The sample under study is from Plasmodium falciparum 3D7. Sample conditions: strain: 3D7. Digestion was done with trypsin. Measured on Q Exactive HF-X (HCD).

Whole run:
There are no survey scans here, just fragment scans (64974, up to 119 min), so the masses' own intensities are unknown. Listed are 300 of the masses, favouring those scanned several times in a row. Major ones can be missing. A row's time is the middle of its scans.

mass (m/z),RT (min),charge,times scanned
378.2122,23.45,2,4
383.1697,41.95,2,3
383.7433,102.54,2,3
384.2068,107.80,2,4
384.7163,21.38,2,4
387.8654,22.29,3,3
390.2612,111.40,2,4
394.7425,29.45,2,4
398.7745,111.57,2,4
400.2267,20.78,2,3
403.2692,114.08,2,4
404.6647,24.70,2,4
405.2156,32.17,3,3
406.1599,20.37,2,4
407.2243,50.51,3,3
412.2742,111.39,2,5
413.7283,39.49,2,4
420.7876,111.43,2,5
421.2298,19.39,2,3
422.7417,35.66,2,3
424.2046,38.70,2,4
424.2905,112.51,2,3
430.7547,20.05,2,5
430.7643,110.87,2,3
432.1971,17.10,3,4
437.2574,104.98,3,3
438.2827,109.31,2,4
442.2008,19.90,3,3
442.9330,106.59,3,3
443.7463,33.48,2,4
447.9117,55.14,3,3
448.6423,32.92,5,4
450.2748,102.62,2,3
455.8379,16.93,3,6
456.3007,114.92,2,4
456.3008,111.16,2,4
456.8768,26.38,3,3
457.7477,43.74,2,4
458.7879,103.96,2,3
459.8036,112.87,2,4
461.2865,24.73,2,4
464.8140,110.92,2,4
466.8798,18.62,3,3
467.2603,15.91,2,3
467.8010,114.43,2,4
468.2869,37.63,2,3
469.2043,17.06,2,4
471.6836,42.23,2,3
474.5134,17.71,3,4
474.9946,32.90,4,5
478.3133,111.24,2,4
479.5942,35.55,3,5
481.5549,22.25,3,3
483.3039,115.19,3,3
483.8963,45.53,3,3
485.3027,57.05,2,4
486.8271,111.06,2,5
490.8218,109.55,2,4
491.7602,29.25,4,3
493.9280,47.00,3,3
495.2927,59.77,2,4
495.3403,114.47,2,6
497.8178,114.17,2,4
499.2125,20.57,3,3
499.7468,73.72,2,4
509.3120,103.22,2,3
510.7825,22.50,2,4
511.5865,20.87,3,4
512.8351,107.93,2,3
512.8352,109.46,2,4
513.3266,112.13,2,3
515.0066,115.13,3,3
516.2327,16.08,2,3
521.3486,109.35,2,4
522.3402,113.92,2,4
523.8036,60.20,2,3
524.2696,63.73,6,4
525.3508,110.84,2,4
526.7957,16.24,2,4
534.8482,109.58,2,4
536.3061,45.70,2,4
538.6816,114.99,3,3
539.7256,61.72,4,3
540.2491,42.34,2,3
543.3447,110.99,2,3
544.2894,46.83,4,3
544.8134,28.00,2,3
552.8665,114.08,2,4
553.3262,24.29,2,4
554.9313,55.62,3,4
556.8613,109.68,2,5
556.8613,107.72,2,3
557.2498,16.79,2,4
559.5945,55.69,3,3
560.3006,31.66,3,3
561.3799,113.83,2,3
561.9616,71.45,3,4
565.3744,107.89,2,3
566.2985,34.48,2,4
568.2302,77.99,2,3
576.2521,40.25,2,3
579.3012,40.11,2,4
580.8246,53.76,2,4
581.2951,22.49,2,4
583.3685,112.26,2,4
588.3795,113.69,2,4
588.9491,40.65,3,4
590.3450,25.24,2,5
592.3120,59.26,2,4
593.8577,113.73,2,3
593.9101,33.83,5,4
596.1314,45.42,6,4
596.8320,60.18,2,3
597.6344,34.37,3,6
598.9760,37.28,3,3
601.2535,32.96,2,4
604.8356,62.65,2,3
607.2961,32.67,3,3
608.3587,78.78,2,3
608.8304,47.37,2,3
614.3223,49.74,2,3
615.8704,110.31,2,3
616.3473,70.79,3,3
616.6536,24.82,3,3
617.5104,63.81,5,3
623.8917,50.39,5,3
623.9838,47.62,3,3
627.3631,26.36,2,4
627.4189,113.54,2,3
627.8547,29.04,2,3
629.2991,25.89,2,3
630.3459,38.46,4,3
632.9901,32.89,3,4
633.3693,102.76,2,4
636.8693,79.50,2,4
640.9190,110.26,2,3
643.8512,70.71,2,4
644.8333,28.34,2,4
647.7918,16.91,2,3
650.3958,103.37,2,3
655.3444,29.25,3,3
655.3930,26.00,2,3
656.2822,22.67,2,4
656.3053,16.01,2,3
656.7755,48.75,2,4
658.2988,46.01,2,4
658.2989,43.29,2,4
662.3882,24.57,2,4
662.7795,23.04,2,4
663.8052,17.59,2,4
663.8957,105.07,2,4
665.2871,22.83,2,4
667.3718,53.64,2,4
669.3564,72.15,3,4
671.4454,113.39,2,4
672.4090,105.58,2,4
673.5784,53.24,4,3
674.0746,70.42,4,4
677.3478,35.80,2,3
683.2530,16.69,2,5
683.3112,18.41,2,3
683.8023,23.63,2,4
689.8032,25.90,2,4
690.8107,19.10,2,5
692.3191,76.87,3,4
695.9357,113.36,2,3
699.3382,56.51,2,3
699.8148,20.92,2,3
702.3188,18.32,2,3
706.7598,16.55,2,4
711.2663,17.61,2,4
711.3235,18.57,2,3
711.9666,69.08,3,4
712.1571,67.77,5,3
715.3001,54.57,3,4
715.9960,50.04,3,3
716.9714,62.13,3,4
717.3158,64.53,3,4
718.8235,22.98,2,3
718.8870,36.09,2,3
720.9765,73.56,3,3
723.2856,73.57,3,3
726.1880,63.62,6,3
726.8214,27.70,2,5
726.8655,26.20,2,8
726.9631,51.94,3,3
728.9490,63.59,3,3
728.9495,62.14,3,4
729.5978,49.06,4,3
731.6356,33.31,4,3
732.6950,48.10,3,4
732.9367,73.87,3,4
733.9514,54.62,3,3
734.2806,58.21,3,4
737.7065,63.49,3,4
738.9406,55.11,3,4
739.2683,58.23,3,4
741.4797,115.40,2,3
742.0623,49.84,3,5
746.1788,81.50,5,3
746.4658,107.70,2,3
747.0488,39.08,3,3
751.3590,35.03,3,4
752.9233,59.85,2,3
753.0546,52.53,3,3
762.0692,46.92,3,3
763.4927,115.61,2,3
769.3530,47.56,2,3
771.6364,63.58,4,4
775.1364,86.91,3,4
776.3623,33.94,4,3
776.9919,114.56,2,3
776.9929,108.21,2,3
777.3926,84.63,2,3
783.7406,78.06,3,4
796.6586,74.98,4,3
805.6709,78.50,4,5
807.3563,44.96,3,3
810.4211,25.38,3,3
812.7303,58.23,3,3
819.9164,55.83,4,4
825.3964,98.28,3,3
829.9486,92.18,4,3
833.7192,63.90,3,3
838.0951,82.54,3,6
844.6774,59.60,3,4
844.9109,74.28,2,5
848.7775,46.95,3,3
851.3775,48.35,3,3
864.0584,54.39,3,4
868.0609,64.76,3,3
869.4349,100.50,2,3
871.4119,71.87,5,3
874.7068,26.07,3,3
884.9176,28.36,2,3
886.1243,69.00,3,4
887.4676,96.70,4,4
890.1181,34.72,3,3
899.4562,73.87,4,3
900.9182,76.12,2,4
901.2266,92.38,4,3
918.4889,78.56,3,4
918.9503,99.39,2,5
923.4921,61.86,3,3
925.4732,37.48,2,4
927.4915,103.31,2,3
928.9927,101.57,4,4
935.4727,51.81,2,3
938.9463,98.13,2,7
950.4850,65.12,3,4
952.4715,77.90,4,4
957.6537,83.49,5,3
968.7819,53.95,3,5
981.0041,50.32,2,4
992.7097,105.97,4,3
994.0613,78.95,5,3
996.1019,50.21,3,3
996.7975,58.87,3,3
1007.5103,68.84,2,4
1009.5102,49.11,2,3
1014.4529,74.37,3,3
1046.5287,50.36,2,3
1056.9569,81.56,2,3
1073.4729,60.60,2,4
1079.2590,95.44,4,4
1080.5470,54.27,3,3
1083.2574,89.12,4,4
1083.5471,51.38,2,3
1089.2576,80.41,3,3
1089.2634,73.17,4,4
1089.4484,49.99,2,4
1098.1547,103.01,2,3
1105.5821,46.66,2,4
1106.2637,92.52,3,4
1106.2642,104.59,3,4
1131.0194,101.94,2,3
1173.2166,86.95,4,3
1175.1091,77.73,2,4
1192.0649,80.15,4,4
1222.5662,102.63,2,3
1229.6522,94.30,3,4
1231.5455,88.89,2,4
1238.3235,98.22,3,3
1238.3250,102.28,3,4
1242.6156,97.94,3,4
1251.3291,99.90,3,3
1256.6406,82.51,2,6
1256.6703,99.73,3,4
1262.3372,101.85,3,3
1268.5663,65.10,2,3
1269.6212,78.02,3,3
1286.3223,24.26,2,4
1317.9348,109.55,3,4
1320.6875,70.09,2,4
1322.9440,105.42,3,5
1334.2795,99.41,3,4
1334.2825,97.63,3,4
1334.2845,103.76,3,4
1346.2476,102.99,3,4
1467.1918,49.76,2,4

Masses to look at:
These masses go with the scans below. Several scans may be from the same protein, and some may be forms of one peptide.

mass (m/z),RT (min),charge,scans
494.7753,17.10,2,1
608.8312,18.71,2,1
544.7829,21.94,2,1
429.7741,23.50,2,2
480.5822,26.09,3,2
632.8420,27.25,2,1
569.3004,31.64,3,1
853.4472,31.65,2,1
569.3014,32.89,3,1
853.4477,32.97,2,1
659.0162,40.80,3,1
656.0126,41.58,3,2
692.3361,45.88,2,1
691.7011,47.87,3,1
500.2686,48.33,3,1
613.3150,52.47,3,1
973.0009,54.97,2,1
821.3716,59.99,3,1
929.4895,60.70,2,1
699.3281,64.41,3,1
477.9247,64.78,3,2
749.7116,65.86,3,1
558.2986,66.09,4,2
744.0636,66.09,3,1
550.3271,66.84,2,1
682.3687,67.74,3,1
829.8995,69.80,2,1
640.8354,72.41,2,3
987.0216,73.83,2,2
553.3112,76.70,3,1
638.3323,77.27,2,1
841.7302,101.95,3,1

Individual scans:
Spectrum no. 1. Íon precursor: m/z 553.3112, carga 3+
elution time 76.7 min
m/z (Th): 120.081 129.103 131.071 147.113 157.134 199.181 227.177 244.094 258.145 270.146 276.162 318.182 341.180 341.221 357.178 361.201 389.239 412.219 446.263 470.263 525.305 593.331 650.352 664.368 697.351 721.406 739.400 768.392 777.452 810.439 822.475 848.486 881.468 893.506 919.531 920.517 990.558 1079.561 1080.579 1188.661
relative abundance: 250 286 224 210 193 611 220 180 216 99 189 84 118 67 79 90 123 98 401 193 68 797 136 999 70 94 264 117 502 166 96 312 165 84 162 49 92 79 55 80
Assignment: IINEPTAAALAFGLEK, 0.99
Source protein: Heat shock protein 70 (PF3D7_1134000, Q8II24)
Marked peaks: immonium F = 120.081; y1-H2O+ = 129.103; y1+ = 147.113; a2+ = 199.181; b2+ = 227.177; int NE = 244.094; y2-H2O+ = 258.145; int PTA = 270.146; int FGL = 318.182; int PTAA = 341.180; b3+ = 341.221; int INE = 357.178; y3+ = 389.239; int PTAAA = 412.219; y4+ = 446.263; b4+ = 470.263; int PTAAAL = 525.305; y5+ = 593.331; b6-H2O+ = 650.352; y6+ = 664.368; b7+ = 739.400; y7+ = 777.452; b8+ = 810.439; y8+ = 848.486; b9+ = 881.468; y9+ = 919.531; y10+ = 990.558; y12+ = 1188.661

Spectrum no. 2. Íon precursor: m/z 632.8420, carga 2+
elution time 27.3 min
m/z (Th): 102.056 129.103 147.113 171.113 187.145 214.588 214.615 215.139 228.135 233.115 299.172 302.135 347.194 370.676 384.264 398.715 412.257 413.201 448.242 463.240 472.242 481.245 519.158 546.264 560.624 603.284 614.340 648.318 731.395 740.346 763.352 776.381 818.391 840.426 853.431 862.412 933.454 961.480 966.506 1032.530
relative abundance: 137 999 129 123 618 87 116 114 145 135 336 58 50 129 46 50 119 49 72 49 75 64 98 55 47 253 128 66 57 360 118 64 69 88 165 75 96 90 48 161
Assignment: LNALIHGGGQER, 0.99
Source protein: Cysteine desulfurase IscS (IscS, Q8IBI5)
Marked peaks: immonium E = 102.056; b2+ = 228.135; b3+ = 299.172; y7++ = 370.676; a4+ = 384.264; b4+ = 412.257; y5+ = 546.264; y6+ = 603.284; y7+ = 740.346; y8+ = 853.431; y9+ = 966.506
Probable co-eluting peptide: TLKGETTTKAVDAETAEK, 3+, precursor 631.67. Ions: y1+ = 147.113; b2+ = 215.139; y3+ = 347.194; y4+ = 448.242; y6+ = 648.318; b7+ = 731.395; y7+ = 763.352; y8+ = 862.412; y9+ = 933.454

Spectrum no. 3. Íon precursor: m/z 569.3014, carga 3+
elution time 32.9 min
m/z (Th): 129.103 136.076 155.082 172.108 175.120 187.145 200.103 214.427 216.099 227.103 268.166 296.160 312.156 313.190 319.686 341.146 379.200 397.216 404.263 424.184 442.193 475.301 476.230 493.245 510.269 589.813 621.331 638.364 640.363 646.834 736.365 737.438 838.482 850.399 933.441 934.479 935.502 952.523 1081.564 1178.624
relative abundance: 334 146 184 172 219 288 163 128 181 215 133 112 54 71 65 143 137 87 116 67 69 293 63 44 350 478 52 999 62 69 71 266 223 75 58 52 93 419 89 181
Assignment: QAITNPENTVYATKR, 0.99
Source protein: Heat shock protein 70 (PF3D7_1134000, Q8II24)
Marked peaks: immonium Y = 136.076; a2+ = 172.108; y1+ = 175.120; b2+ = 200.103; int TN = 216.099; int PE = 227.103; b3-NH3+ = 296.160; b3+ = 313.190; y5++ = 319.686; int NPE = 341.146; y3+ = 404.263; int TNPE = 442.193; y4+ = 475.301; b5-H2O+ = 510.269; y10++ = 589.813; y5-NH3+ = 621.331; y5+ = 638.364; y11++ = 646.834; b7-H2O+ = 736.365; y6+ = 737.438; y7+ = 838.482; b8-H2O+ = 850.399; y8-NH3+ = 935.502; y8+ = 952.523; y9+ = 1081.564; y10+ = 1178.624

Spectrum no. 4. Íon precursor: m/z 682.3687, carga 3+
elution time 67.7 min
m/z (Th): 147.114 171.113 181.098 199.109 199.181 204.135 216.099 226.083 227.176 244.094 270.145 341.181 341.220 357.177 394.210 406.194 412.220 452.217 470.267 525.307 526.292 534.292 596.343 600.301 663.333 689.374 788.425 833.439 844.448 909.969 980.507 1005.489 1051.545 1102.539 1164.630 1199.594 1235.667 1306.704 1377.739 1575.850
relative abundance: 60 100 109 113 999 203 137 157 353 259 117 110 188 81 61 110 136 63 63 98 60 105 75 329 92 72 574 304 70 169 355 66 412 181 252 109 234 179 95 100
Relative to scan 1, this peptide measures about 387.17 Da heavier. Recurring here: that scan's b2+, b3+, b4+ and y1+. Moved by the same mass: that scan's y4+ to 833.439 (y8+ here), y5+ to 980.507 (y9+ here), y6+ to 1051.545 (y10+ here), y7+ to 1164.630 (y11+ here), y8+ to 1235.667 (y12+ here).
Assignment: IINEPTAAALAFGLEKSDGK, 0.99
Source protein: Heat shock protein 70 (PF3D7_1134000, Q8II24)
Marked peaks: y1+ = 147.114; int GL = 171.113; int PT-H2O = 181.098; int PT = 199.109; a2+ = 199.181; y2+ = 204.135; int NE-CO = 216.099; int NE-H2O = 226.083; b2+ = 227.176; int NE = 244.094; int PTA = 270.145; int PTAA = 341.181; b3+ = 341.220; int INE = 357.177; y4+ = 406.194; int PTAAA = 412.220; b4+ = 470.267; int PTAAAL = 525.307; y5+ = 534.292; y6+ = 663.333; y14++ = 689.374; y16++ = 788.425; y8+ = 833.439; y18++ = 909.969; y9+ = 980.507; y10+ = 1051.545; y11+ = 1164.630; y12+ = 1235.667; y13+ = 1306.704; y14+ = 1377.739; y16+ = 1575.850

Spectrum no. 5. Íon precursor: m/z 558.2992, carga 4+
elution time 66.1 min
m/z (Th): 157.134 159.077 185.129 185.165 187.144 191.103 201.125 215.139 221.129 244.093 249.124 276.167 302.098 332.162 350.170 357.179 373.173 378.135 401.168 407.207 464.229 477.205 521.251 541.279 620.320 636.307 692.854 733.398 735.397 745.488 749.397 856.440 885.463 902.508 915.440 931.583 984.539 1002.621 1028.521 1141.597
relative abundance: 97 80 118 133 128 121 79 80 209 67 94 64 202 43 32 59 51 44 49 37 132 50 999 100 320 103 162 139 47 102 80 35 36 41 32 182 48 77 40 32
Assignment: DADVKKEEINEIILVGGMTR, 0.99
Source protein: Heat shock protein 70 (PF3D7_1134000, Q8II24)
Marked peaks: a2+ = 159.077; int NE = 244.093; y2+ = 276.167; b3+ = 302.098; int EIN = 357.179; a4+ = 373.173; b4+ = 401.168; y3+ = 407.207; y4+ = 464.229; y5+ = 521.251; y6+ = 620.320; b11++ = 636.307; b12++ = 692.854; y7+ = 733.398; b13++ = 749.397; b8+ = 915.440; b9+ = 1028.521

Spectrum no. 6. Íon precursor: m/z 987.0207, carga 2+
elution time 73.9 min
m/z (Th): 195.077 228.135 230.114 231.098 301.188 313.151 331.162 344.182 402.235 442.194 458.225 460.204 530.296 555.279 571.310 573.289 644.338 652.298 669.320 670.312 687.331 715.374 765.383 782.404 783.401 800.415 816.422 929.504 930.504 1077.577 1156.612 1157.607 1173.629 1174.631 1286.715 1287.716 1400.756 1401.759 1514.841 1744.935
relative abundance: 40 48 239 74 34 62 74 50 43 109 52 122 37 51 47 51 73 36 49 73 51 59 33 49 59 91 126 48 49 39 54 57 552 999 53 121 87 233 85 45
Assignment: TQTEINLPFITANQTGPK, 0.99
Source protein: Heat shock protein 70 (PF3D7_1134000, Q8II24)
Marked peaks: int IN = 228.135; b2+ = 230.114; int TE = 231.098; y3+ = 301.188; b3-H2O+ = 313.151; b3+ = 331.162; int TEI = 344.182; y4+ = 402.235; b4-H2O+ = 442.194; int TEIN = 458.225; b4+ = 460.204; y5+ = 530.296; b5-H2O+ = 555.279; b5+ = 573.289; y6+ = 644.338; b6-H2O+ = 669.320; b6-NH3+ = 670.312; b6+ = 687.331; y7+ = 715.374; b7-H2O+ = 782.404; b7+ = 800.415; y8+ = 816.422; y9+ = 929.504; y9+ M+1 = 930.504; y11-NH3+ = 1156.612; y11-NH3+ M+1 = 1157.607; y11+ = 1173.629; y12+ = 1286.715; y13+ = 1400.756

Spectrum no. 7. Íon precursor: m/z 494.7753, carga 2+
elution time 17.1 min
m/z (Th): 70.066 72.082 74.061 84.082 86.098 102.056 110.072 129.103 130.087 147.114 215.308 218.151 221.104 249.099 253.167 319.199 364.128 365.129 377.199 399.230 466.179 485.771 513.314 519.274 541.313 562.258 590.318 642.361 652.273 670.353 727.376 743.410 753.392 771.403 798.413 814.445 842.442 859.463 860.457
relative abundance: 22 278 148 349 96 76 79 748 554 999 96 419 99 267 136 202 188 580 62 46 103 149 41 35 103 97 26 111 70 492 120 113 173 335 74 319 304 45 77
Assignment: LREAAETAK, 0.99
Source protein: Heat shock protein 70 (PF3D7_1134000, Q8II24)
Marked peaks: immonium T = 74.061; immonium K-NH3 = 84.082; immonium L/I = 86.098; immonium E = 102.056; y1-H2O+ = 129.103; y1-NH3+ = 130.087; y1+ = 147.114; y2+ = 218.151; b2-NH3+ = 253.167; y3+ = 319.199; b7-H2O++ = 377.199; precursor-H2O++ = 485.771; a5+ = 513.314; y5+ = 519.274; b5+ = 541.313; y6+ = 590.318; a6+ = 642.361; b6+ = 670.353; a7+ = 743.410; b7-H2O+ = 753.392; b7+ = 771.403; a8+ = 814.445; b8+ = 842.442

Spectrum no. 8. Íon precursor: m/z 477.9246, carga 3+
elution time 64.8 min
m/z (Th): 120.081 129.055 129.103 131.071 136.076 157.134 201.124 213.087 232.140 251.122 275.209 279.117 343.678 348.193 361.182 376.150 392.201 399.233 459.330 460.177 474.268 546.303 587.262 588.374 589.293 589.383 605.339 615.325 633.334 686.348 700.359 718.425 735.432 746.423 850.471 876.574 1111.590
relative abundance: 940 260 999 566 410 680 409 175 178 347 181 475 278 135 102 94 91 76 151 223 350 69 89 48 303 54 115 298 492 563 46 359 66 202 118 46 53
Assignment: RIEFSLPDLEGR, 0.99
Source protein: 26S protease regulatory subunit 7, putative (PF3D7_1311500, Q8IEK3)
Marked peaks: immonium F = 120.081; y2+ = 232.140; y6++ = 343.678; int FSL = 348.193; y3+ = 361.182; b3+ = 399.233; y4+ = 474.268; b4+ = 546.303; y5+ = 589.293; a5+ = 605.339; b5-H2O+ = 615.325; b5+ = 633.334; y6+ = 686.348; a6+ = 718.425; b6+ = 746.423

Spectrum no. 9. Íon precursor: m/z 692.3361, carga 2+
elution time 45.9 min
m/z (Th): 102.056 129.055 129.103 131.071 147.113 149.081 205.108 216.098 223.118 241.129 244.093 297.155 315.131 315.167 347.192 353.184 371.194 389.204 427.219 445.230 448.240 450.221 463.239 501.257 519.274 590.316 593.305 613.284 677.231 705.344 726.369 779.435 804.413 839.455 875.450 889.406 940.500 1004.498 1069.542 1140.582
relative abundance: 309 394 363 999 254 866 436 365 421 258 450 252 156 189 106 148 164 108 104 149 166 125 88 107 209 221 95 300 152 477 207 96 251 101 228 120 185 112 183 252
Assignment: NEAETLIYSSEK, 0.99
Source protein: Heat shock protein 70 (PF3D7_1134000, Q8II24)
Marked peaks: immonium E = 102.056; y1-H2O+ = 129.103; y1+ = 147.113; a2+ = 216.098; b2+ = 244.093; b3+ = 315.131; y4+ = 450.221; y5+ = 613.284; y6+ = 726.369; y7+ = 839.455; y8+ = 940.500; y9+ = 1069.542; y10+ = 1140.582

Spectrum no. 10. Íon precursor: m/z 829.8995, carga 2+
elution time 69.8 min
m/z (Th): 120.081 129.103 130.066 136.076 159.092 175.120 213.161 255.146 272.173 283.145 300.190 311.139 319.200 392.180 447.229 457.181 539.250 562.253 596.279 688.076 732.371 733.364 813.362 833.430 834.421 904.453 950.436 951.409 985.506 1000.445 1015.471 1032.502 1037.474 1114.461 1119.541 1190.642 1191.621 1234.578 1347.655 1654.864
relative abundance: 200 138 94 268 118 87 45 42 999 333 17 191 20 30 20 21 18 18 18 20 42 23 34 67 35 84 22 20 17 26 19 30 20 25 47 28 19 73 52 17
Assignment: FYLDSQATTMIDPR isolated at M+1, 0.99
Source protein: Cysteine desulfurase IscS (IscS, Q8IBI5)
Marked peaks: immonium F = 120.081; immonium Y = 136.076; y1+ = 175.120; y2-NH3+ = 255.146; y2+ = 272.173; a2+ = 283.145; b2+ = 311.139; int YLD = 392.180; int TTMI = 447.229; b4+ = 539.250; y6+ = 732.371; y7+ = 833.430; y8+ = 904.453; y9-NH3+ = 1015.471; y9+ = 1032.502; y10+ = 1119.541; y11+ = 1234.578; y12+ = 1347.655

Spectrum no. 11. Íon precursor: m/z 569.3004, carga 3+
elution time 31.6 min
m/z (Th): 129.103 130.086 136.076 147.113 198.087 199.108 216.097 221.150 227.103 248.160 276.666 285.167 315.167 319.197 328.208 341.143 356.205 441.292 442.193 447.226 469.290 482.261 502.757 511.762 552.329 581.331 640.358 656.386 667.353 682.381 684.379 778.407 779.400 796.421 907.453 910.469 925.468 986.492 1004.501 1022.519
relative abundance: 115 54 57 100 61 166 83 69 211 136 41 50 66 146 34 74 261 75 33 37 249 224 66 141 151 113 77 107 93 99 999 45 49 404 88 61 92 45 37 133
Assignment: RQAITNPENTVYATK, 0.99
Source protein: Heat shock protein 70 (PF3D7_1134000, Q8II24)
Marked peaks: y1-H2O+ = 129.103; y1-NH3+ = 130.086; immonium Y = 136.076; y1+ = 147.113; int TN-H2O = 198.087; int PE-CO = 199.108; int TN = 216.097; int PE = 227.103; y2+ = 248.160; b5-H2O++ = 276.666; b2+ = 285.167; int NTV = 315.167; y3+ = 319.197; a3+ = 328.208; b3+ = 356.205; a4+ = 441.292; int TNPE = 442.193; b8-NH3++ = 447.226; b4+ = 469.290; y4+ = 482.261; y9-H2O++ = 502.757; y9++ = 511.762; b5-H2O+ = 552.329; y5+ = 581.331; a6+ = 656.386; b6-NH3+ = 667.353; y6+ = 682.381; b6+ = 684.379; y7-H2O+ = 778.407; y7-NH3+ = 779.400; y7+ = 796.421; y8-H2O+ = 907.453; b8+ = 910.469; y8+ = 925.468; y9-H2O+ = 1004.501; y9+ = 1022.519

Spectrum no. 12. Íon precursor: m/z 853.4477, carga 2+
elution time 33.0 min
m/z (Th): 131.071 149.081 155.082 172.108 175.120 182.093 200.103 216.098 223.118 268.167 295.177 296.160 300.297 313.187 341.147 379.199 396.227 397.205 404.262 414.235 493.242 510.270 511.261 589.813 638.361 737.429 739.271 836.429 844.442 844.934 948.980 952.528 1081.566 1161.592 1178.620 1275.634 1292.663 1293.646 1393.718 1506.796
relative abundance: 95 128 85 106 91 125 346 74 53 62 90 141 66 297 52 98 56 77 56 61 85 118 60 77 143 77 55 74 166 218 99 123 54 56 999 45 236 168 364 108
The same neutral mass as scan 3, at another charge and at about the same time. The peaks in common include that scan's y1+, y3+, y5+, y6+, y8+, y9+, y10+ and y10++.
Assignment: QAITNPENTVYATKR, 0.99
Source protein: Heat shock protein 70 (PF3D7_1134000, Q8II24)
Marked peaks: a2+ = 172.108; y1+ = 175.120; b2-H2O+ = 182.093; b2+ = 200.103; int TN = 216.098; b3-H2O+ = 295.177; b3-NH3+ = 296.160; b3+ = 313.187; int NPE = 341.147; b4-H2O+ = 396.227; b4-NH3+ = 397.205; y3+ = 404.262; b4+ = 414.235; b5-H2O+ = 510.270; y10++ = 589.813; y5+ = 638.361; y6+ = 737.429; precursor-H2O++ = 844.442; precursor-NH3++ = 844.934; y8+ = 952.528; y9+ = 1081.566; y10-NH3+ = 1161.592; y10+ = 1178.620; y11-NH3+ = 1275.634; y11+ = 1292.663; y12+ = 1393.718; y13+ = 1506.796

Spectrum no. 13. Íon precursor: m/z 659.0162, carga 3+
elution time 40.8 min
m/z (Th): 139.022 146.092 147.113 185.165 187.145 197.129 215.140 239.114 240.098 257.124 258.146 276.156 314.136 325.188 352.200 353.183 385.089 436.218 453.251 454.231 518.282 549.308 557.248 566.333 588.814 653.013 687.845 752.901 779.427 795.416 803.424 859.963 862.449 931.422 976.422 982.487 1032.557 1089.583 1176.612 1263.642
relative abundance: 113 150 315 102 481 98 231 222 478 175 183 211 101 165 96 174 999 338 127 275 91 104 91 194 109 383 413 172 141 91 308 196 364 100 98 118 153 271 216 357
Assignment: QQITIQSSGGLSKEEIEK, 0.99
Source protein: Heat shock protein 70 (PF3D7_1134000, Q8II24)
Marked peaks: y1+ = 147.113; int IT-CO = 187.145; int IT-H2O = 197.129; int IT = 215.140; b2-H2O+ = 239.114; b2-NH3+ = 240.098; b2+ = 257.124; y2-H2O+ = 258.146; y2+ = 276.156; b3-H2O+ = 352.200; b3-NH3+ = 353.183; b4-H2O+ = 453.251; b4-NH3+ = 454.231; y4+ = 518.282; b5-H2O+ = 566.333; y11++ = 588.814; precursor-H2O+++ = 653.013; y13-NH3++ = 687.845; y14++ = 752.901; y15++ = 803.424; y16++ = 859.963; y7+ = 862.449; b10-H2O+ = 982.487; y9+ = 1032.557; y10+ = 1089.583; y11+ = 1176.612; y12+ = 1263.642

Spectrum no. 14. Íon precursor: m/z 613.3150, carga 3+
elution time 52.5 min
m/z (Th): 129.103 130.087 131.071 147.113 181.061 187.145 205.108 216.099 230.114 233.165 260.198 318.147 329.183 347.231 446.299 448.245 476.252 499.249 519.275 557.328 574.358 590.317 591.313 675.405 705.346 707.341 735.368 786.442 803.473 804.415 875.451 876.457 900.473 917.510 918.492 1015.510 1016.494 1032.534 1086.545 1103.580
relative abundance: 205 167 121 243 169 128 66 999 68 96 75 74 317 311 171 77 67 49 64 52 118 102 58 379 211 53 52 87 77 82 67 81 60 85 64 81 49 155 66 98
Assignment: SQIFSTAADNQTQVSIK, 0.99
Source protein: Heat shock protein 70 (PF3D7_1134000, Q8II24)
Marked peaks: y1-H2O+ = 129.103; y1-NH3+ = 130.087; y1+ = 147.113; b2+ = 216.099; int QT = 230.114; y2+ = 260.198; b3+ = 329.183; y3+ = 347.231; y4+ = 446.299; b4+ = 476.252; y5-NH3+ = 557.328; y5+ = 574.358; y6+ = 675.405; b7+ = 735.368; y7-NH3+ = 786.442; y8-NH3+ = 900.473; y8+ = 917.510; y9-NH3+ = 1015.510; y9+ = 1032.534; y10-NH3+ = 1086.545; y10+ = 1103.580
Probable co-eluting peptide: TLKGETTTEAVDAATAEK, 3+, precursor 612.65. Ions: y4+ = 448.245; y5+ = 519.275; y6+ = 590.317; y7+ = 705.346; y8+ = 804.415; y9+ = 875.451

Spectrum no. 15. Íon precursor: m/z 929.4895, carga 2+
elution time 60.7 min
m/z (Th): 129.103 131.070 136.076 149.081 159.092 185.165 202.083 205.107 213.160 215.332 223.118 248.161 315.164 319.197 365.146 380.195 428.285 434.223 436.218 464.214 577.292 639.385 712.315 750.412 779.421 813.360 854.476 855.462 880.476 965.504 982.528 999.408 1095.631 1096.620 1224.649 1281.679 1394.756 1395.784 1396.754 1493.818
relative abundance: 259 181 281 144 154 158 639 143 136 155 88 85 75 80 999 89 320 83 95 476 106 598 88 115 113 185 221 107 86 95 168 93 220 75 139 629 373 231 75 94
Assignment: SNYVIGELQSQPNPALK, 0.99
Source protein: Trailer hitch homolog, putative (PF3D7_1474900, Q8IK89)
Marked peaks: y1-H2O+ = 129.103; immonium Y = 136.076; int VI-CO = 185.165; b2+ = 202.083; int VI = 213.160; b3+ = 365.146; int PNPA = 380.195; y4+ = 428.285; a4+ = 436.218; b4+ = 464.214; b5+ = 577.292; y6+ = 639.385; y7-NH3+ = 750.412; y8+ = 854.476; y9-NH3+ = 965.504; y9+ = 982.528; y10+ = 1095.631; y11+ = 1224.649; y12+ = 1281.679; y13+ = 1394.756; y14+ = 1493.818

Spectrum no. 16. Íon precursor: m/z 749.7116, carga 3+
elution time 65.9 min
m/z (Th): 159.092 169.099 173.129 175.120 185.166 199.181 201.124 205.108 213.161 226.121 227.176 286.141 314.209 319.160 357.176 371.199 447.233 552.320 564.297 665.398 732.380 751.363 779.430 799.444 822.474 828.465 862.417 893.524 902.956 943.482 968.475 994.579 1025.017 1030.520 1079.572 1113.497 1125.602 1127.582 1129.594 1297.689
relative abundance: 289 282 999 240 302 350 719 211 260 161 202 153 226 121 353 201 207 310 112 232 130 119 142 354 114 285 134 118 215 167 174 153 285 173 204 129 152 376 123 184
Assignment: IDQIYKTEEPSDYLYLTR, 0.90
Source protein: Uncharacterized protein (PF3D7_0810700, A0A143ZWS9)
Marked peaks: y1+ = 175.120; a2+ = 201.124; b3+ = 357.176; y4+ = 552.320; y9++ = 564.297; y5+ = 665.398; y6+ = 828.465; y7+ = 943.482; y8+ = 1030.520; y9+ = 1127.582

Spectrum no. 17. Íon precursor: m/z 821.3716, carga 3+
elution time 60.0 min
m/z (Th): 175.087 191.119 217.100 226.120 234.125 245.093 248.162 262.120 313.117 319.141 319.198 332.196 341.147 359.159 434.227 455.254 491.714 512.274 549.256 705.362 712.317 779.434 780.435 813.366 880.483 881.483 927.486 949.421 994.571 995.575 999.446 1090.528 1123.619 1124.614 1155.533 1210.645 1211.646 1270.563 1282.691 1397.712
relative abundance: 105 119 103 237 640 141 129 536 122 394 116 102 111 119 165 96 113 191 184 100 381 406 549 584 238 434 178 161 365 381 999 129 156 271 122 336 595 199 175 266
Assignment: NFGFVTFNNSEDAENAMNKANK, 0.90
Source protein: Transformer-2 protein homolog beta, putative (PF3D7_1002400.1, Q8IK12)
Marked peaks: a2+ = 234.125; b2-NH3+ = 245.093; b2+ = 262.120; b3+ = 319.141; y3+ = 332.196; y6+ = 705.362; y17++ = 949.421; y10+ = 1090.528

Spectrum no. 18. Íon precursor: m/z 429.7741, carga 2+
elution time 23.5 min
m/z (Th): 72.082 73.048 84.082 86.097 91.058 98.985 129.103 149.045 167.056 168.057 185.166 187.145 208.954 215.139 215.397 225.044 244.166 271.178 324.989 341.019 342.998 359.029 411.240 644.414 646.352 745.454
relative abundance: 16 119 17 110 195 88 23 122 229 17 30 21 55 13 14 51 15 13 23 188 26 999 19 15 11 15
Assignment: ITVLREK, 0.35
Source protein: Heat shock protein 70 (PF3D7_1134000, Q8II24), if the peptide is right
Marked peaks: immonium V = 72.082; immonium K-NH3 = 84.082; immonium L/I = 86.097; y1-H2O+ = 129.103; a2+ = 187.145; b2+ = 215.139; y5+ = 644.414; y6+ = 745.454

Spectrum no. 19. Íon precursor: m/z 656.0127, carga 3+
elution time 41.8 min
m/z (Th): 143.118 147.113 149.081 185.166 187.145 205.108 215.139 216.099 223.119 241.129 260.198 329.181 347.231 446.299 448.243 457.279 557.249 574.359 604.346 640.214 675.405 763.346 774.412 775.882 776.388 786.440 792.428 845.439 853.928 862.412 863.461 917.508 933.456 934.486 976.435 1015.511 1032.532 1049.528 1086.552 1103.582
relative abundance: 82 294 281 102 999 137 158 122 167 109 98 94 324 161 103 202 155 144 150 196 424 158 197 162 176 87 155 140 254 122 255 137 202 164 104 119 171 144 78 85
Against scan 14, the neutral mass is about 128.09 Da heavier. Shared peaks include that scan's y2+, y3+, y4+, y5+, y6+, y8+, y9+ and y10+. Shifted by that mass: that scan's b3+ to 457.279 (b4+ here), b4+ to 604.346 (b5+ here), b7+ to 863.461 (b8+ here).
Assignment: KSQIFSTAADNQTQVSIK, 0.99
Source protein: Heat shock protein 70 (PF3D7_1134000, Q8II24)
Marked peaks: y1+ = 147.113; y4-NH3++ = 215.139; int SQ = 216.099; y2+ = 260.198; int SQI = 329.181; y3+ = 347.231; y4+ = 446.299; b4+ = 457.279; y5+ = 574.359; b5+ = 604.346; y6+ = 675.405; b7-H2O+ = 774.412; y7-NH3+ = 786.440; b7+ = 792.428; b16++ = 853.928; b8+ = 863.461; y8+ = 917.508; y9-NH3+ = 1015.511; y9+ = 1032.532; b10+ = 1049.528; y10-NH3+ = 1086.552; y10+ = 1103.582

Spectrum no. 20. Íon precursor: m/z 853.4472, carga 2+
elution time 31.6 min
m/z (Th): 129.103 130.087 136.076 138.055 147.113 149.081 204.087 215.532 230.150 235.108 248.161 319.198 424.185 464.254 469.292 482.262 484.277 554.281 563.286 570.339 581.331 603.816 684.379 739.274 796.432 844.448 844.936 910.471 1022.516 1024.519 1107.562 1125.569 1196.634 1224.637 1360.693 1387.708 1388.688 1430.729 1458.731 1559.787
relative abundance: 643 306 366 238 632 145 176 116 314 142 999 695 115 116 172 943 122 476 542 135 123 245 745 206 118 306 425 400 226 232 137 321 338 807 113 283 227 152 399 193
The same neutral mass as scan 11, at another charge and at about the same time. Shared peaks include scan 11's b6+, b8+, y1+, y2+, y3+, y4+, y5+ and y9+.
Assignment: RQAITNPENTVYATK, 0.99
Source protein: Heat shock protein 70 (PF3D7_1134000, Q8II24)
Marked peaks: y1-H2O+ = 129.103; y1-NH3+ = 130.087; immonium Y = 136.076; y1+ = 147.113; y2-H2O+ = 230.150; int YA = 235.108; y2+ = 248.161; y3+ = 319.198; y4-H2O+ = 464.254; b4+ = 469.292; y4+ = 482.262; b10-H2O++ = 554.281; b10++ = 563.286; b5+ = 570.339; y5+ = 581.331; b11-H2O++ = 603.816; b6+ = 684.379; precursor-H2O++ = 844.448; precursor-NH3++ = 844.936; b8+ = 910.471; y9+ = 1022.516; b9+ = 1024.519; b10-H2O+ = 1107.562; b10+ = 1125.569; a11+ = 1196.634; b11+ = 1224.637; b12+ = 1387.708; b13+ = 1458.731; b14+ = 1559.787

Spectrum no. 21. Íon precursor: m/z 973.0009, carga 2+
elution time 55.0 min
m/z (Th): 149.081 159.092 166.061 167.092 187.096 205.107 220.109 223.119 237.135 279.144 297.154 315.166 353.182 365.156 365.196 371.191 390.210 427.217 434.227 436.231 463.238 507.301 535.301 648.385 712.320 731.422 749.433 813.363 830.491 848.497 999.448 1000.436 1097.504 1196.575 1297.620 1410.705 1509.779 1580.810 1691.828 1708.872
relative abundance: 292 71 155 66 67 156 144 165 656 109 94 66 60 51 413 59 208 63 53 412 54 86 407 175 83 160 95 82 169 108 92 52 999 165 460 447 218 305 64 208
Assignment: VHQAVITVPAYFNDSQR, 0.99
Source protein: Heat shock protein 70 (PF3D7_1134000, Q8II24)
Marked peaks: b2+ = 237.135; b3+ = 365.196; y3+ = 390.210; b4+ = 436.231; b5+ = 535.301; b6+ = 648.385; b7-H2O+ = 731.422; b7+ = 749.433; b8-H2O+ = 830.491; b8+ = 848.497; y9+ = 1097.504; y10+ = 1196.575; y11+ = 1297.620; y12+ = 1410.705; y13+ = 1509.779; y14+ = 1580.810; y15+ = 1708.872

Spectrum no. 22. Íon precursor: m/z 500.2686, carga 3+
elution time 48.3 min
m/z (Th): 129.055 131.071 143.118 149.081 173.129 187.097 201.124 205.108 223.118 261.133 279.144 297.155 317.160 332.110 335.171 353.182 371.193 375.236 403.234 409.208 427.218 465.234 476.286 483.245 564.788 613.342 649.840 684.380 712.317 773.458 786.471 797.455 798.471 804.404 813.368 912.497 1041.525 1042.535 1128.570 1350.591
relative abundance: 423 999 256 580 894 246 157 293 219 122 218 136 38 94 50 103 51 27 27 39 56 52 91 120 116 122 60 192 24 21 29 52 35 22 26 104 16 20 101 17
Assignment: SIGISEDIAHTSIR, 0.99
Source protein: Cysteine desulfurase IscS (IscS, Q8IBI5)
Marked peaks: a2+ = 173.129; b2+ = 201.124; int SED = 332.110; y3+ = 375.236; y4+ = 476.286; y10++ = 564.788; y5+ = 613.342; y12++ = 649.840; y6+ = 684.380; y7+ = 797.455; y8+ = 912.497; y9+ = 1041.525; y9+ M+1 = 1042.535; y10+ = 1128.570

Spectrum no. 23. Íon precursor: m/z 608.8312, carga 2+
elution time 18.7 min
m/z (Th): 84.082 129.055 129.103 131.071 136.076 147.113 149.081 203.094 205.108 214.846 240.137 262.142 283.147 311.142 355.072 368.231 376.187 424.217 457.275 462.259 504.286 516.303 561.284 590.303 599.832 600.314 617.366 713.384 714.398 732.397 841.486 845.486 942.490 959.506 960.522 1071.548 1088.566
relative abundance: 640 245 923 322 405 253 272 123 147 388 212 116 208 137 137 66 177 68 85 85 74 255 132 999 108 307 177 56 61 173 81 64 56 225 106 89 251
Assignment: KENIDLKNDK, 0.99
Source protein: Heat shock protein 70 (PF3D7_1134000, Q8II24)
Marked peaks: immonium K-NH3 = 84.082; y1-H2O+ = 129.103; y1+ = 147.113; b2-H2O+ = 240.137; y2+ = 262.142; y3+ = 376.187; y4+ = 504.286; precursor-H2O++ = 599.832; precursor-NH3++ = 600.314; y5+ = 617.366; b6+ = 713.384; y6+ = 732.397; b7+ = 841.486; y7+ = 845.486; y8-NH3+ = 942.490; y9-NH3+ = 1071.548; y9+ = 1088.566

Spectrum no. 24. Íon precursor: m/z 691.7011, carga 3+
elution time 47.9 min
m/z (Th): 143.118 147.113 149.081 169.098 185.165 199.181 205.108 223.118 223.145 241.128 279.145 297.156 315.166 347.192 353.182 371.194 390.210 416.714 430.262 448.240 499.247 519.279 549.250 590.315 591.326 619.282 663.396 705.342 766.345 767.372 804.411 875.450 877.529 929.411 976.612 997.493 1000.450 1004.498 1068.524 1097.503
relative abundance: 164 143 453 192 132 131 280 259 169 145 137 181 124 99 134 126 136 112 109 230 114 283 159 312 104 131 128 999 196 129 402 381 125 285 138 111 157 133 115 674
Compared with scan 21, this peptide measures about 128.09 Da heavier. The peaks in common include that scan's y3+ and y9+. Shifted by that mass: scan 21's b5+ to 663.396 (b6+ here), b7+ to 877.529 (b8+ here).
Assignment: KVHQAVITVPAYFNDSQR, 0.90
Source protein: Heat shock protein 70 (PF3D7_1134000, Q8II24)
Marked peaks: y3+ = 390.210; b8-H2O++ = 430.262; y9++ = 549.250; y5+ = 619.282; b6+ = 663.396; y6+ = 766.345; b8+ = 877.529; y7+ = 929.411; y8+ = 1000.450; y9+ = 1097.503

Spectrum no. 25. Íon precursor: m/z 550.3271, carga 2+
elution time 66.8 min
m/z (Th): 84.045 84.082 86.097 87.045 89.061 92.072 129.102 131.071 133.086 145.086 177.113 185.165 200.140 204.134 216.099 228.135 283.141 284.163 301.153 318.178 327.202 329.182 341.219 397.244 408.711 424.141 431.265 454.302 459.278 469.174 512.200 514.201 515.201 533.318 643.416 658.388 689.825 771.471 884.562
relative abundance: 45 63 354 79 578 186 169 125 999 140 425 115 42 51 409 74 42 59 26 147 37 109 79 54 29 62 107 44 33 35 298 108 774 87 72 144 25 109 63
Assignment: TNLLNLINGK, 0.99
Source protein: Cysteine desulfurase IscS (IscS, Q8IBI5)
Marked peaks: immonium K-NH3 = 84.082; immonium L/I = 86.097; y1-H2O+ = 129.102; y2+ = 204.134; b2+ = 216.099; y3-NH3+ = 301.153; y3+ = 318.178; b3+ = 329.182; int NLL = 341.219; y4+ = 431.265; int LLNL = 454.302; y6+ = 658.388; y7+ = 771.471; y8+ = 884.562

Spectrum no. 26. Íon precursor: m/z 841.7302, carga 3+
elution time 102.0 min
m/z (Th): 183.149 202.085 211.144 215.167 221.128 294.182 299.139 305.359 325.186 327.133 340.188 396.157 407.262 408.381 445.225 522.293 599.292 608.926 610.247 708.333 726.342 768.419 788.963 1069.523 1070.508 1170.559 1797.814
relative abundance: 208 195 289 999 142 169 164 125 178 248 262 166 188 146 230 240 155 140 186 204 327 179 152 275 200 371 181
Assignment: YYSVNVPLNDGMTDDAFVDLFK, 0.90
Source protein: Histone deacetylase (PF3D7_0925700, Q7K6A1)
Marked peaks: int PL-CO = 183.149; int PL = 211.144; y2+ = 294.182; a2+ = 299.139; int PLN = 325.186; b2+ = 327.133; b3-H2O+ = 396.157; y3+ = 407.262; y4+ = 522.293; b5-NH3+ = 610.247; b6-H2O+ = 708.333; b6+ = 726.342; y6+ = 768.419; y9+ = 1069.523; y10+ = 1170.559; y16+ = 1797.814

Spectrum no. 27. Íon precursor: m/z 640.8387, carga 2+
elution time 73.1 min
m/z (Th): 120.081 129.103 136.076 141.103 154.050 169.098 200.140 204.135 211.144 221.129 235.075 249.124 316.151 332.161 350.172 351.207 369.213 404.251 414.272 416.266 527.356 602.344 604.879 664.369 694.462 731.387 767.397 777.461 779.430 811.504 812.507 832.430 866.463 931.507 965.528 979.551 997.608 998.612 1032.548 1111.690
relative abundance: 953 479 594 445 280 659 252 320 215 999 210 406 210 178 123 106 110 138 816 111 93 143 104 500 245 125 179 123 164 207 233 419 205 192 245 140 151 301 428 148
Assignment: [+42.0106]-SSVSTLPYIGSK, 0.90
Source protein: Trailer hitch homolog, putative (PF3D7_1474900, Q8IK89)
Marked peaks: y1-H2O+ = 129.103; immonium Y = 136.076; b3+ = 316.151; y4+ = 404.251; y6+ = 664.369; y7+ = 777.461; y9+ = 965.528
Probable co-eluting peptide: APLSVGNILPIGK, 2+, precursor 639.89. Ions: b2+ = 169.098; y2+ = 204.135; b4+ = 369.213; y4+ = 414.272; y5+ = 527.356; y8+ = 811.504; y10+ = 997.608

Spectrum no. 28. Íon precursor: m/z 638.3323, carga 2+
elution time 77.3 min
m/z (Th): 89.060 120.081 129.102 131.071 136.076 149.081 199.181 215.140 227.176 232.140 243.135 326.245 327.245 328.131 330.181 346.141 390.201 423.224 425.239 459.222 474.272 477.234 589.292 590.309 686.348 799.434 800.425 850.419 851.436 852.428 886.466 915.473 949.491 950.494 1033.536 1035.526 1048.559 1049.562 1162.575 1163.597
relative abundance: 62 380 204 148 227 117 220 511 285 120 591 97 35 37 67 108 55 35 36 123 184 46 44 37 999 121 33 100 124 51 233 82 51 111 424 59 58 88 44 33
Compared with scan 8, the neutral mass is about 156.10 Da lighter. The peaks in common include that scan's y2+, y4+, y5+ and y6+. Moved by the same mass: that scan's b3+ to 243.135 (b2+ here), b4+ to 390.201 (b3+ here), b5+ to 477.234 (b4+ here), b6+ to 590.309 (b5+ here).
Assignment: IEFSLPDLEGR, 0.99
Source protein: 26S protease regulatory subunit 7, putative (PF3D7_1311500, Q8IEK3)
Marked peaks: immonium F = 120.081; a2+ = 215.140; y2+ = 232.140; b2+ = 243.135; b3+ = 390.201; b4-H2O+ = 459.222; y4+ = 474.272; b4+ = 477.234; y5+ = 589.292; b5+ = 590.309; y6+ = 686.348; y7+ = 799.434; y8+ = 886.466; b8+ = 915.473; y9+ = 1033.536; y10+ = 1162.575

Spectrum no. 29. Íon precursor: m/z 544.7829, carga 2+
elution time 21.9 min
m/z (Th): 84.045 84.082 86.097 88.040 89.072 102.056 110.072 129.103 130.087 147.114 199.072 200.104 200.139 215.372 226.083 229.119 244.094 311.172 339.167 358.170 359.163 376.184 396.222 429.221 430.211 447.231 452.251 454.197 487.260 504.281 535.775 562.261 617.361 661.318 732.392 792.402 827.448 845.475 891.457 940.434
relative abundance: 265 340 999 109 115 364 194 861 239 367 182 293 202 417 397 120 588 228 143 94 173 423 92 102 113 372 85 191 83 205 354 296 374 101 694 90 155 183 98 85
Against scan 23, this peptide measures about 128.10 Da lighter. Shared peaks include scan 23's y1+, y3+, y4+, y5+, y6+ and y7+.
Assignment: ENIDLKNDK, 0.99
Source protein: Heat shock protein 70 (PF3D7_1134000, Q8II24)
Marked peaks: immonium E-H2O = 84.045; immonium K-NH3 = 84.082; immonium L/I = 86.097; immonium D = 88.040; a1+ = 102.056; y1-H2O+ = 129.103; y1-NH3+ = 130.087; y1+ = 147.114; b2-H2O+ = 226.083; int ID = 229.119; b2+ = 244.094; b3-H2O+ = 339.167; y3-H2O+ = 358.170; y3+ = 376.184; b4-H2O+ = 454.197; y4+ = 504.281; precursor-H2O++ = 535.775; y5+ = 617.361; y6+ = 732.392; y7+ = 845.475

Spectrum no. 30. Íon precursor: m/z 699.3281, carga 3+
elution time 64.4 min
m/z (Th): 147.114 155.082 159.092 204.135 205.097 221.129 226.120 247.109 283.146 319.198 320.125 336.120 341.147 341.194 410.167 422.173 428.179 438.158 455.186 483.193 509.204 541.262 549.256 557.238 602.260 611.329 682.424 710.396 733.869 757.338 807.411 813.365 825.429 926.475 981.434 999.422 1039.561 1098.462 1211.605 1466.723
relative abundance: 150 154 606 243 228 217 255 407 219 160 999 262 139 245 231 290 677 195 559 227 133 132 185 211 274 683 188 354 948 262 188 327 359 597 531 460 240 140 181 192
Assignment: FGDYFPGTGDITDVGVNHGK, 0.99
Source protein: Histone deacetylase (PF3D7_0925700, Q7K6A1)
Marked peaks: y1+ = 147.114; int PG = 155.082; y2+ = 204.135; b2+ = 205.097; b3+ = 320.125; int GDY = 336.120; y3+ = 341.194; int PGTGD = 428.179; b4+ = 483.193; int PGTGDI = 541.262; y6+ = 611.329; y7+ = 710.396; y15++ = 733.869; y16++ = 807.411; y8+ = 825.429; y9+ = 926.475; y10+ = 1039.561; y12+ = 1211.605; y15+ = 1466.723

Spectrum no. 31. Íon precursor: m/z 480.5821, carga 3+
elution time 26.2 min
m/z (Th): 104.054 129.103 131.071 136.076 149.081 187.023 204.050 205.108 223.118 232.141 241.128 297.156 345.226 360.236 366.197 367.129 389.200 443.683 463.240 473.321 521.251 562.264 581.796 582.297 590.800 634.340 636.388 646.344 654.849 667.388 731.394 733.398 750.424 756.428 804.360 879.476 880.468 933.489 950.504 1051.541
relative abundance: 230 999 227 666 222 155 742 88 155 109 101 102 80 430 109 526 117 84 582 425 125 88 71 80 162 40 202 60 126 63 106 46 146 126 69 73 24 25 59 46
Assignment: MKETAENYLGRK, 0.99
Source protein: Heat shock protein 70 (PF3D7_1134000, Q8II24)
Marked peaks: immonium M = 104.054; y1-H2O+ = 129.103; immonium Y = 136.076; y3+ = 360.236; y4+ = 473.321; y10-H2O++ = 581.796; y10-NH3++ = 582.297; y10++ = 590.800; y5+ = 636.388; y11-NH3++ = 646.344; y11++ = 654.849; y6-NH3+ = 733.398; y6+ = 750.424; b7+ = 804.360; y7+ = 879.476; y8-NH3+ = 933.489; y8+ = 950.504; y9+ = 1051.541

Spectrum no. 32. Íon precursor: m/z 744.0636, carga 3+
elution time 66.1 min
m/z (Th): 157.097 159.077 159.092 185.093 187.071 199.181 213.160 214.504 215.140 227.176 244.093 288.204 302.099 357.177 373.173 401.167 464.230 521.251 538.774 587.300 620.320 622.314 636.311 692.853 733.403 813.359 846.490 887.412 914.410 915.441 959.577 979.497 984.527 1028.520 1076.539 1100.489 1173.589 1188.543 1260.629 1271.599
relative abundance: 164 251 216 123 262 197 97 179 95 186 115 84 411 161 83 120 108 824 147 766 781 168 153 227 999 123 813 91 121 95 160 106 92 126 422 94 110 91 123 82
Same neutral mass as scan 5, in a different charge state and at about the same time. Shared peaks include scan 5's b8+, b9+, b11++, b12++, y4+, y5+, y6+ and y7+.
Assignment: DADVKKEEINEIILVGGMTR, 0.99
Source protein: Heat shock protein 70 (PF3D7_1134000, Q8II24)
Marked peaks: int VG = 157.097; a2+ = 159.077; b2+ = 187.071; int II-CO = 199.181; int LV = 213.160; int II = 227.176; int NE = 244.093; b3+ = 302.099; int EIN = 357.177; a4+ = 373.173; b4+ = 401.167; y4+ = 464.230; y5+ = 521.251; y6+ = 620.320; b11++ = 636.311; b12++ = 692.853; y7+ = 733.403; y8+ = 846.490; b8+ = 915.441; y9+ = 959.577; b9+ = 1028.520

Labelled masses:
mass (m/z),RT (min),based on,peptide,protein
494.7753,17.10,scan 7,LREAAETAK,Heat shock protein 70 (Q8II24)
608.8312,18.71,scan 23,KENIDLKNDK,Heat shock protein 70 (Q8II24)
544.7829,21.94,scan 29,ENIDLKNDK,Heat shock protein 70 (Q8II24)
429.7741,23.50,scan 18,ITVLREK (only a guess),"Heat shock protein 70 (Q8II24), if the peptide is right"
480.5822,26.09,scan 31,MKETAENYLGRK,Heat shock protein 70 (Q8II24)
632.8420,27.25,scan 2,LNALIHGGGQER,IscS
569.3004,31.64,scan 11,RQAITNPENTVYATK,Heat shock protein 70 (Q8II24)
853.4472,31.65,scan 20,RQAITNPENTVYATK,Heat shock protein 70 (Q8II24)
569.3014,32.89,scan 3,QAITNPENTVYATKR,Heat shock protein 70 (Q8II24)
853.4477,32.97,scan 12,QAITNPENTVYATKR,Heat shock protein 70 (Q8II24)
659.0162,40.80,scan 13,QQITIQSSGGLSKEEIEK,Heat shock protein 70 (Q8II24)
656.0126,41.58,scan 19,KSQIFSTAADNQTQVSIK,Heat shock protein 70 (Q8II24)
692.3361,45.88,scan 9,NEAETLIYSSEK,Heat shock protein 70 (Q8II24)
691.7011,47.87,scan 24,KVHQAVITVPAYFNDSQR,Heat shock protein 70 (Q8II24)
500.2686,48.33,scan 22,SIGISEDIAHTSIR,IscS
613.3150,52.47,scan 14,SQIFSTAADNQTQVSIK,Heat shock protein 70 (Q8II24)
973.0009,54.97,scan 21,VHQAVITVPAYFNDSQR,Heat shock protein 70 (Q8II24)
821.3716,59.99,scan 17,NFGFVTFNNSEDAENAMNKANK,"Transformer-2 protein homolog beta, putative (Q8IK12)"
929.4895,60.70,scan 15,SNYVIGELQSQPNPALK,"Trailer hitch homolog, putative (Q8IK89)"
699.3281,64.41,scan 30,FGDYFPGTGDITDVGVNHGK,Histone deacetylase (Q7K6A1)
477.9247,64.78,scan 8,RIEFSLPDLEGR,"26S protease regulatory subunit 7, putative (Q8IEK3)"
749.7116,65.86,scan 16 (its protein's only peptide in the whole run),IDQIYKTEEPSDYLYLTR,Uncharacterized protein (A0A143ZWS9) (rests on one peptide)
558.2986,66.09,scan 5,DADVKKEEINEIILVGGMTR,Heat shock protein 70 (Q8II24)
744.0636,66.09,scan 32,DADVKKEEINEIILVGGMTR,Heat shock protein 70 (Q8II24)
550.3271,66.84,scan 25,TNLLNLINGK,IscS
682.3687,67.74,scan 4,IINEPTAAALAFGLEKSDGK,Heat shock protein 70 (Q8II24)
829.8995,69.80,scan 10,FYLDSQATTMIDPR isolated at M+1,IscS
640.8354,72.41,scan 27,[+42.0106]-SSVSTLPYIGSK,"Trailer hitch homolog, putative (Q8IK89)"
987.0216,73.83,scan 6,TQTEINLPFITANQTGPK,Heat shock protein 70 (Q8II24)
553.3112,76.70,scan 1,IINEPTAAALAFGLEK,Heat shock protein 70 (Q8II24)
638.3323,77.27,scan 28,IEFSLPDLEGR,"26S protease regulatory subunit 7, putative (Q8IEK3)"
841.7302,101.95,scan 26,YYSVNVPLNDGMTDDAFVDLFK,Histone deacetylase (Q7K6A1)

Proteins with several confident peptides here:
- Scans 1, 3, 4, 5, 6, 7, 9, 11, 12, 13, 14, 19, 20, 21, 23, 24, 29, 31 and 32: 16 peptides of Heat shock protein 70 (PF3D7_1134000, Q8II24). These scans cover residues 95-110, 162-190, 207-226, 281-290, 296-304, 311-328, 360-379, 456-473, 531-548 and 571-582 of its 663 residues. Scan 18 may belong here too.
- Scans 2, 10, 22 and 25: 4 peptides of Cysteine desulfurase IscS (IscS, Q8IBI5). These scans cover residues 147-160, 196-205, 371-382 and 487-500 of its 553 residues.
- Scans 8 and 28: 2 peptides of 26S protease regulatory subunit 7, putative (PF3D7_1311500, Q8IEK3). These scans cover residues 327-338 of its 420 residues.
- Scans 15 and 27: 2 peptides of Trailer hitch homolog, putative (PF3D7_1474900, Q8IK89). These scans cover residues 2-13 and 181-197 of its 328 residues.
- Scans 26 and 30: 2 peptides of Histone deacetylase (PF3D7_0925700, Q7K6A1). These scans cover residues 199-240 of its 449 residues.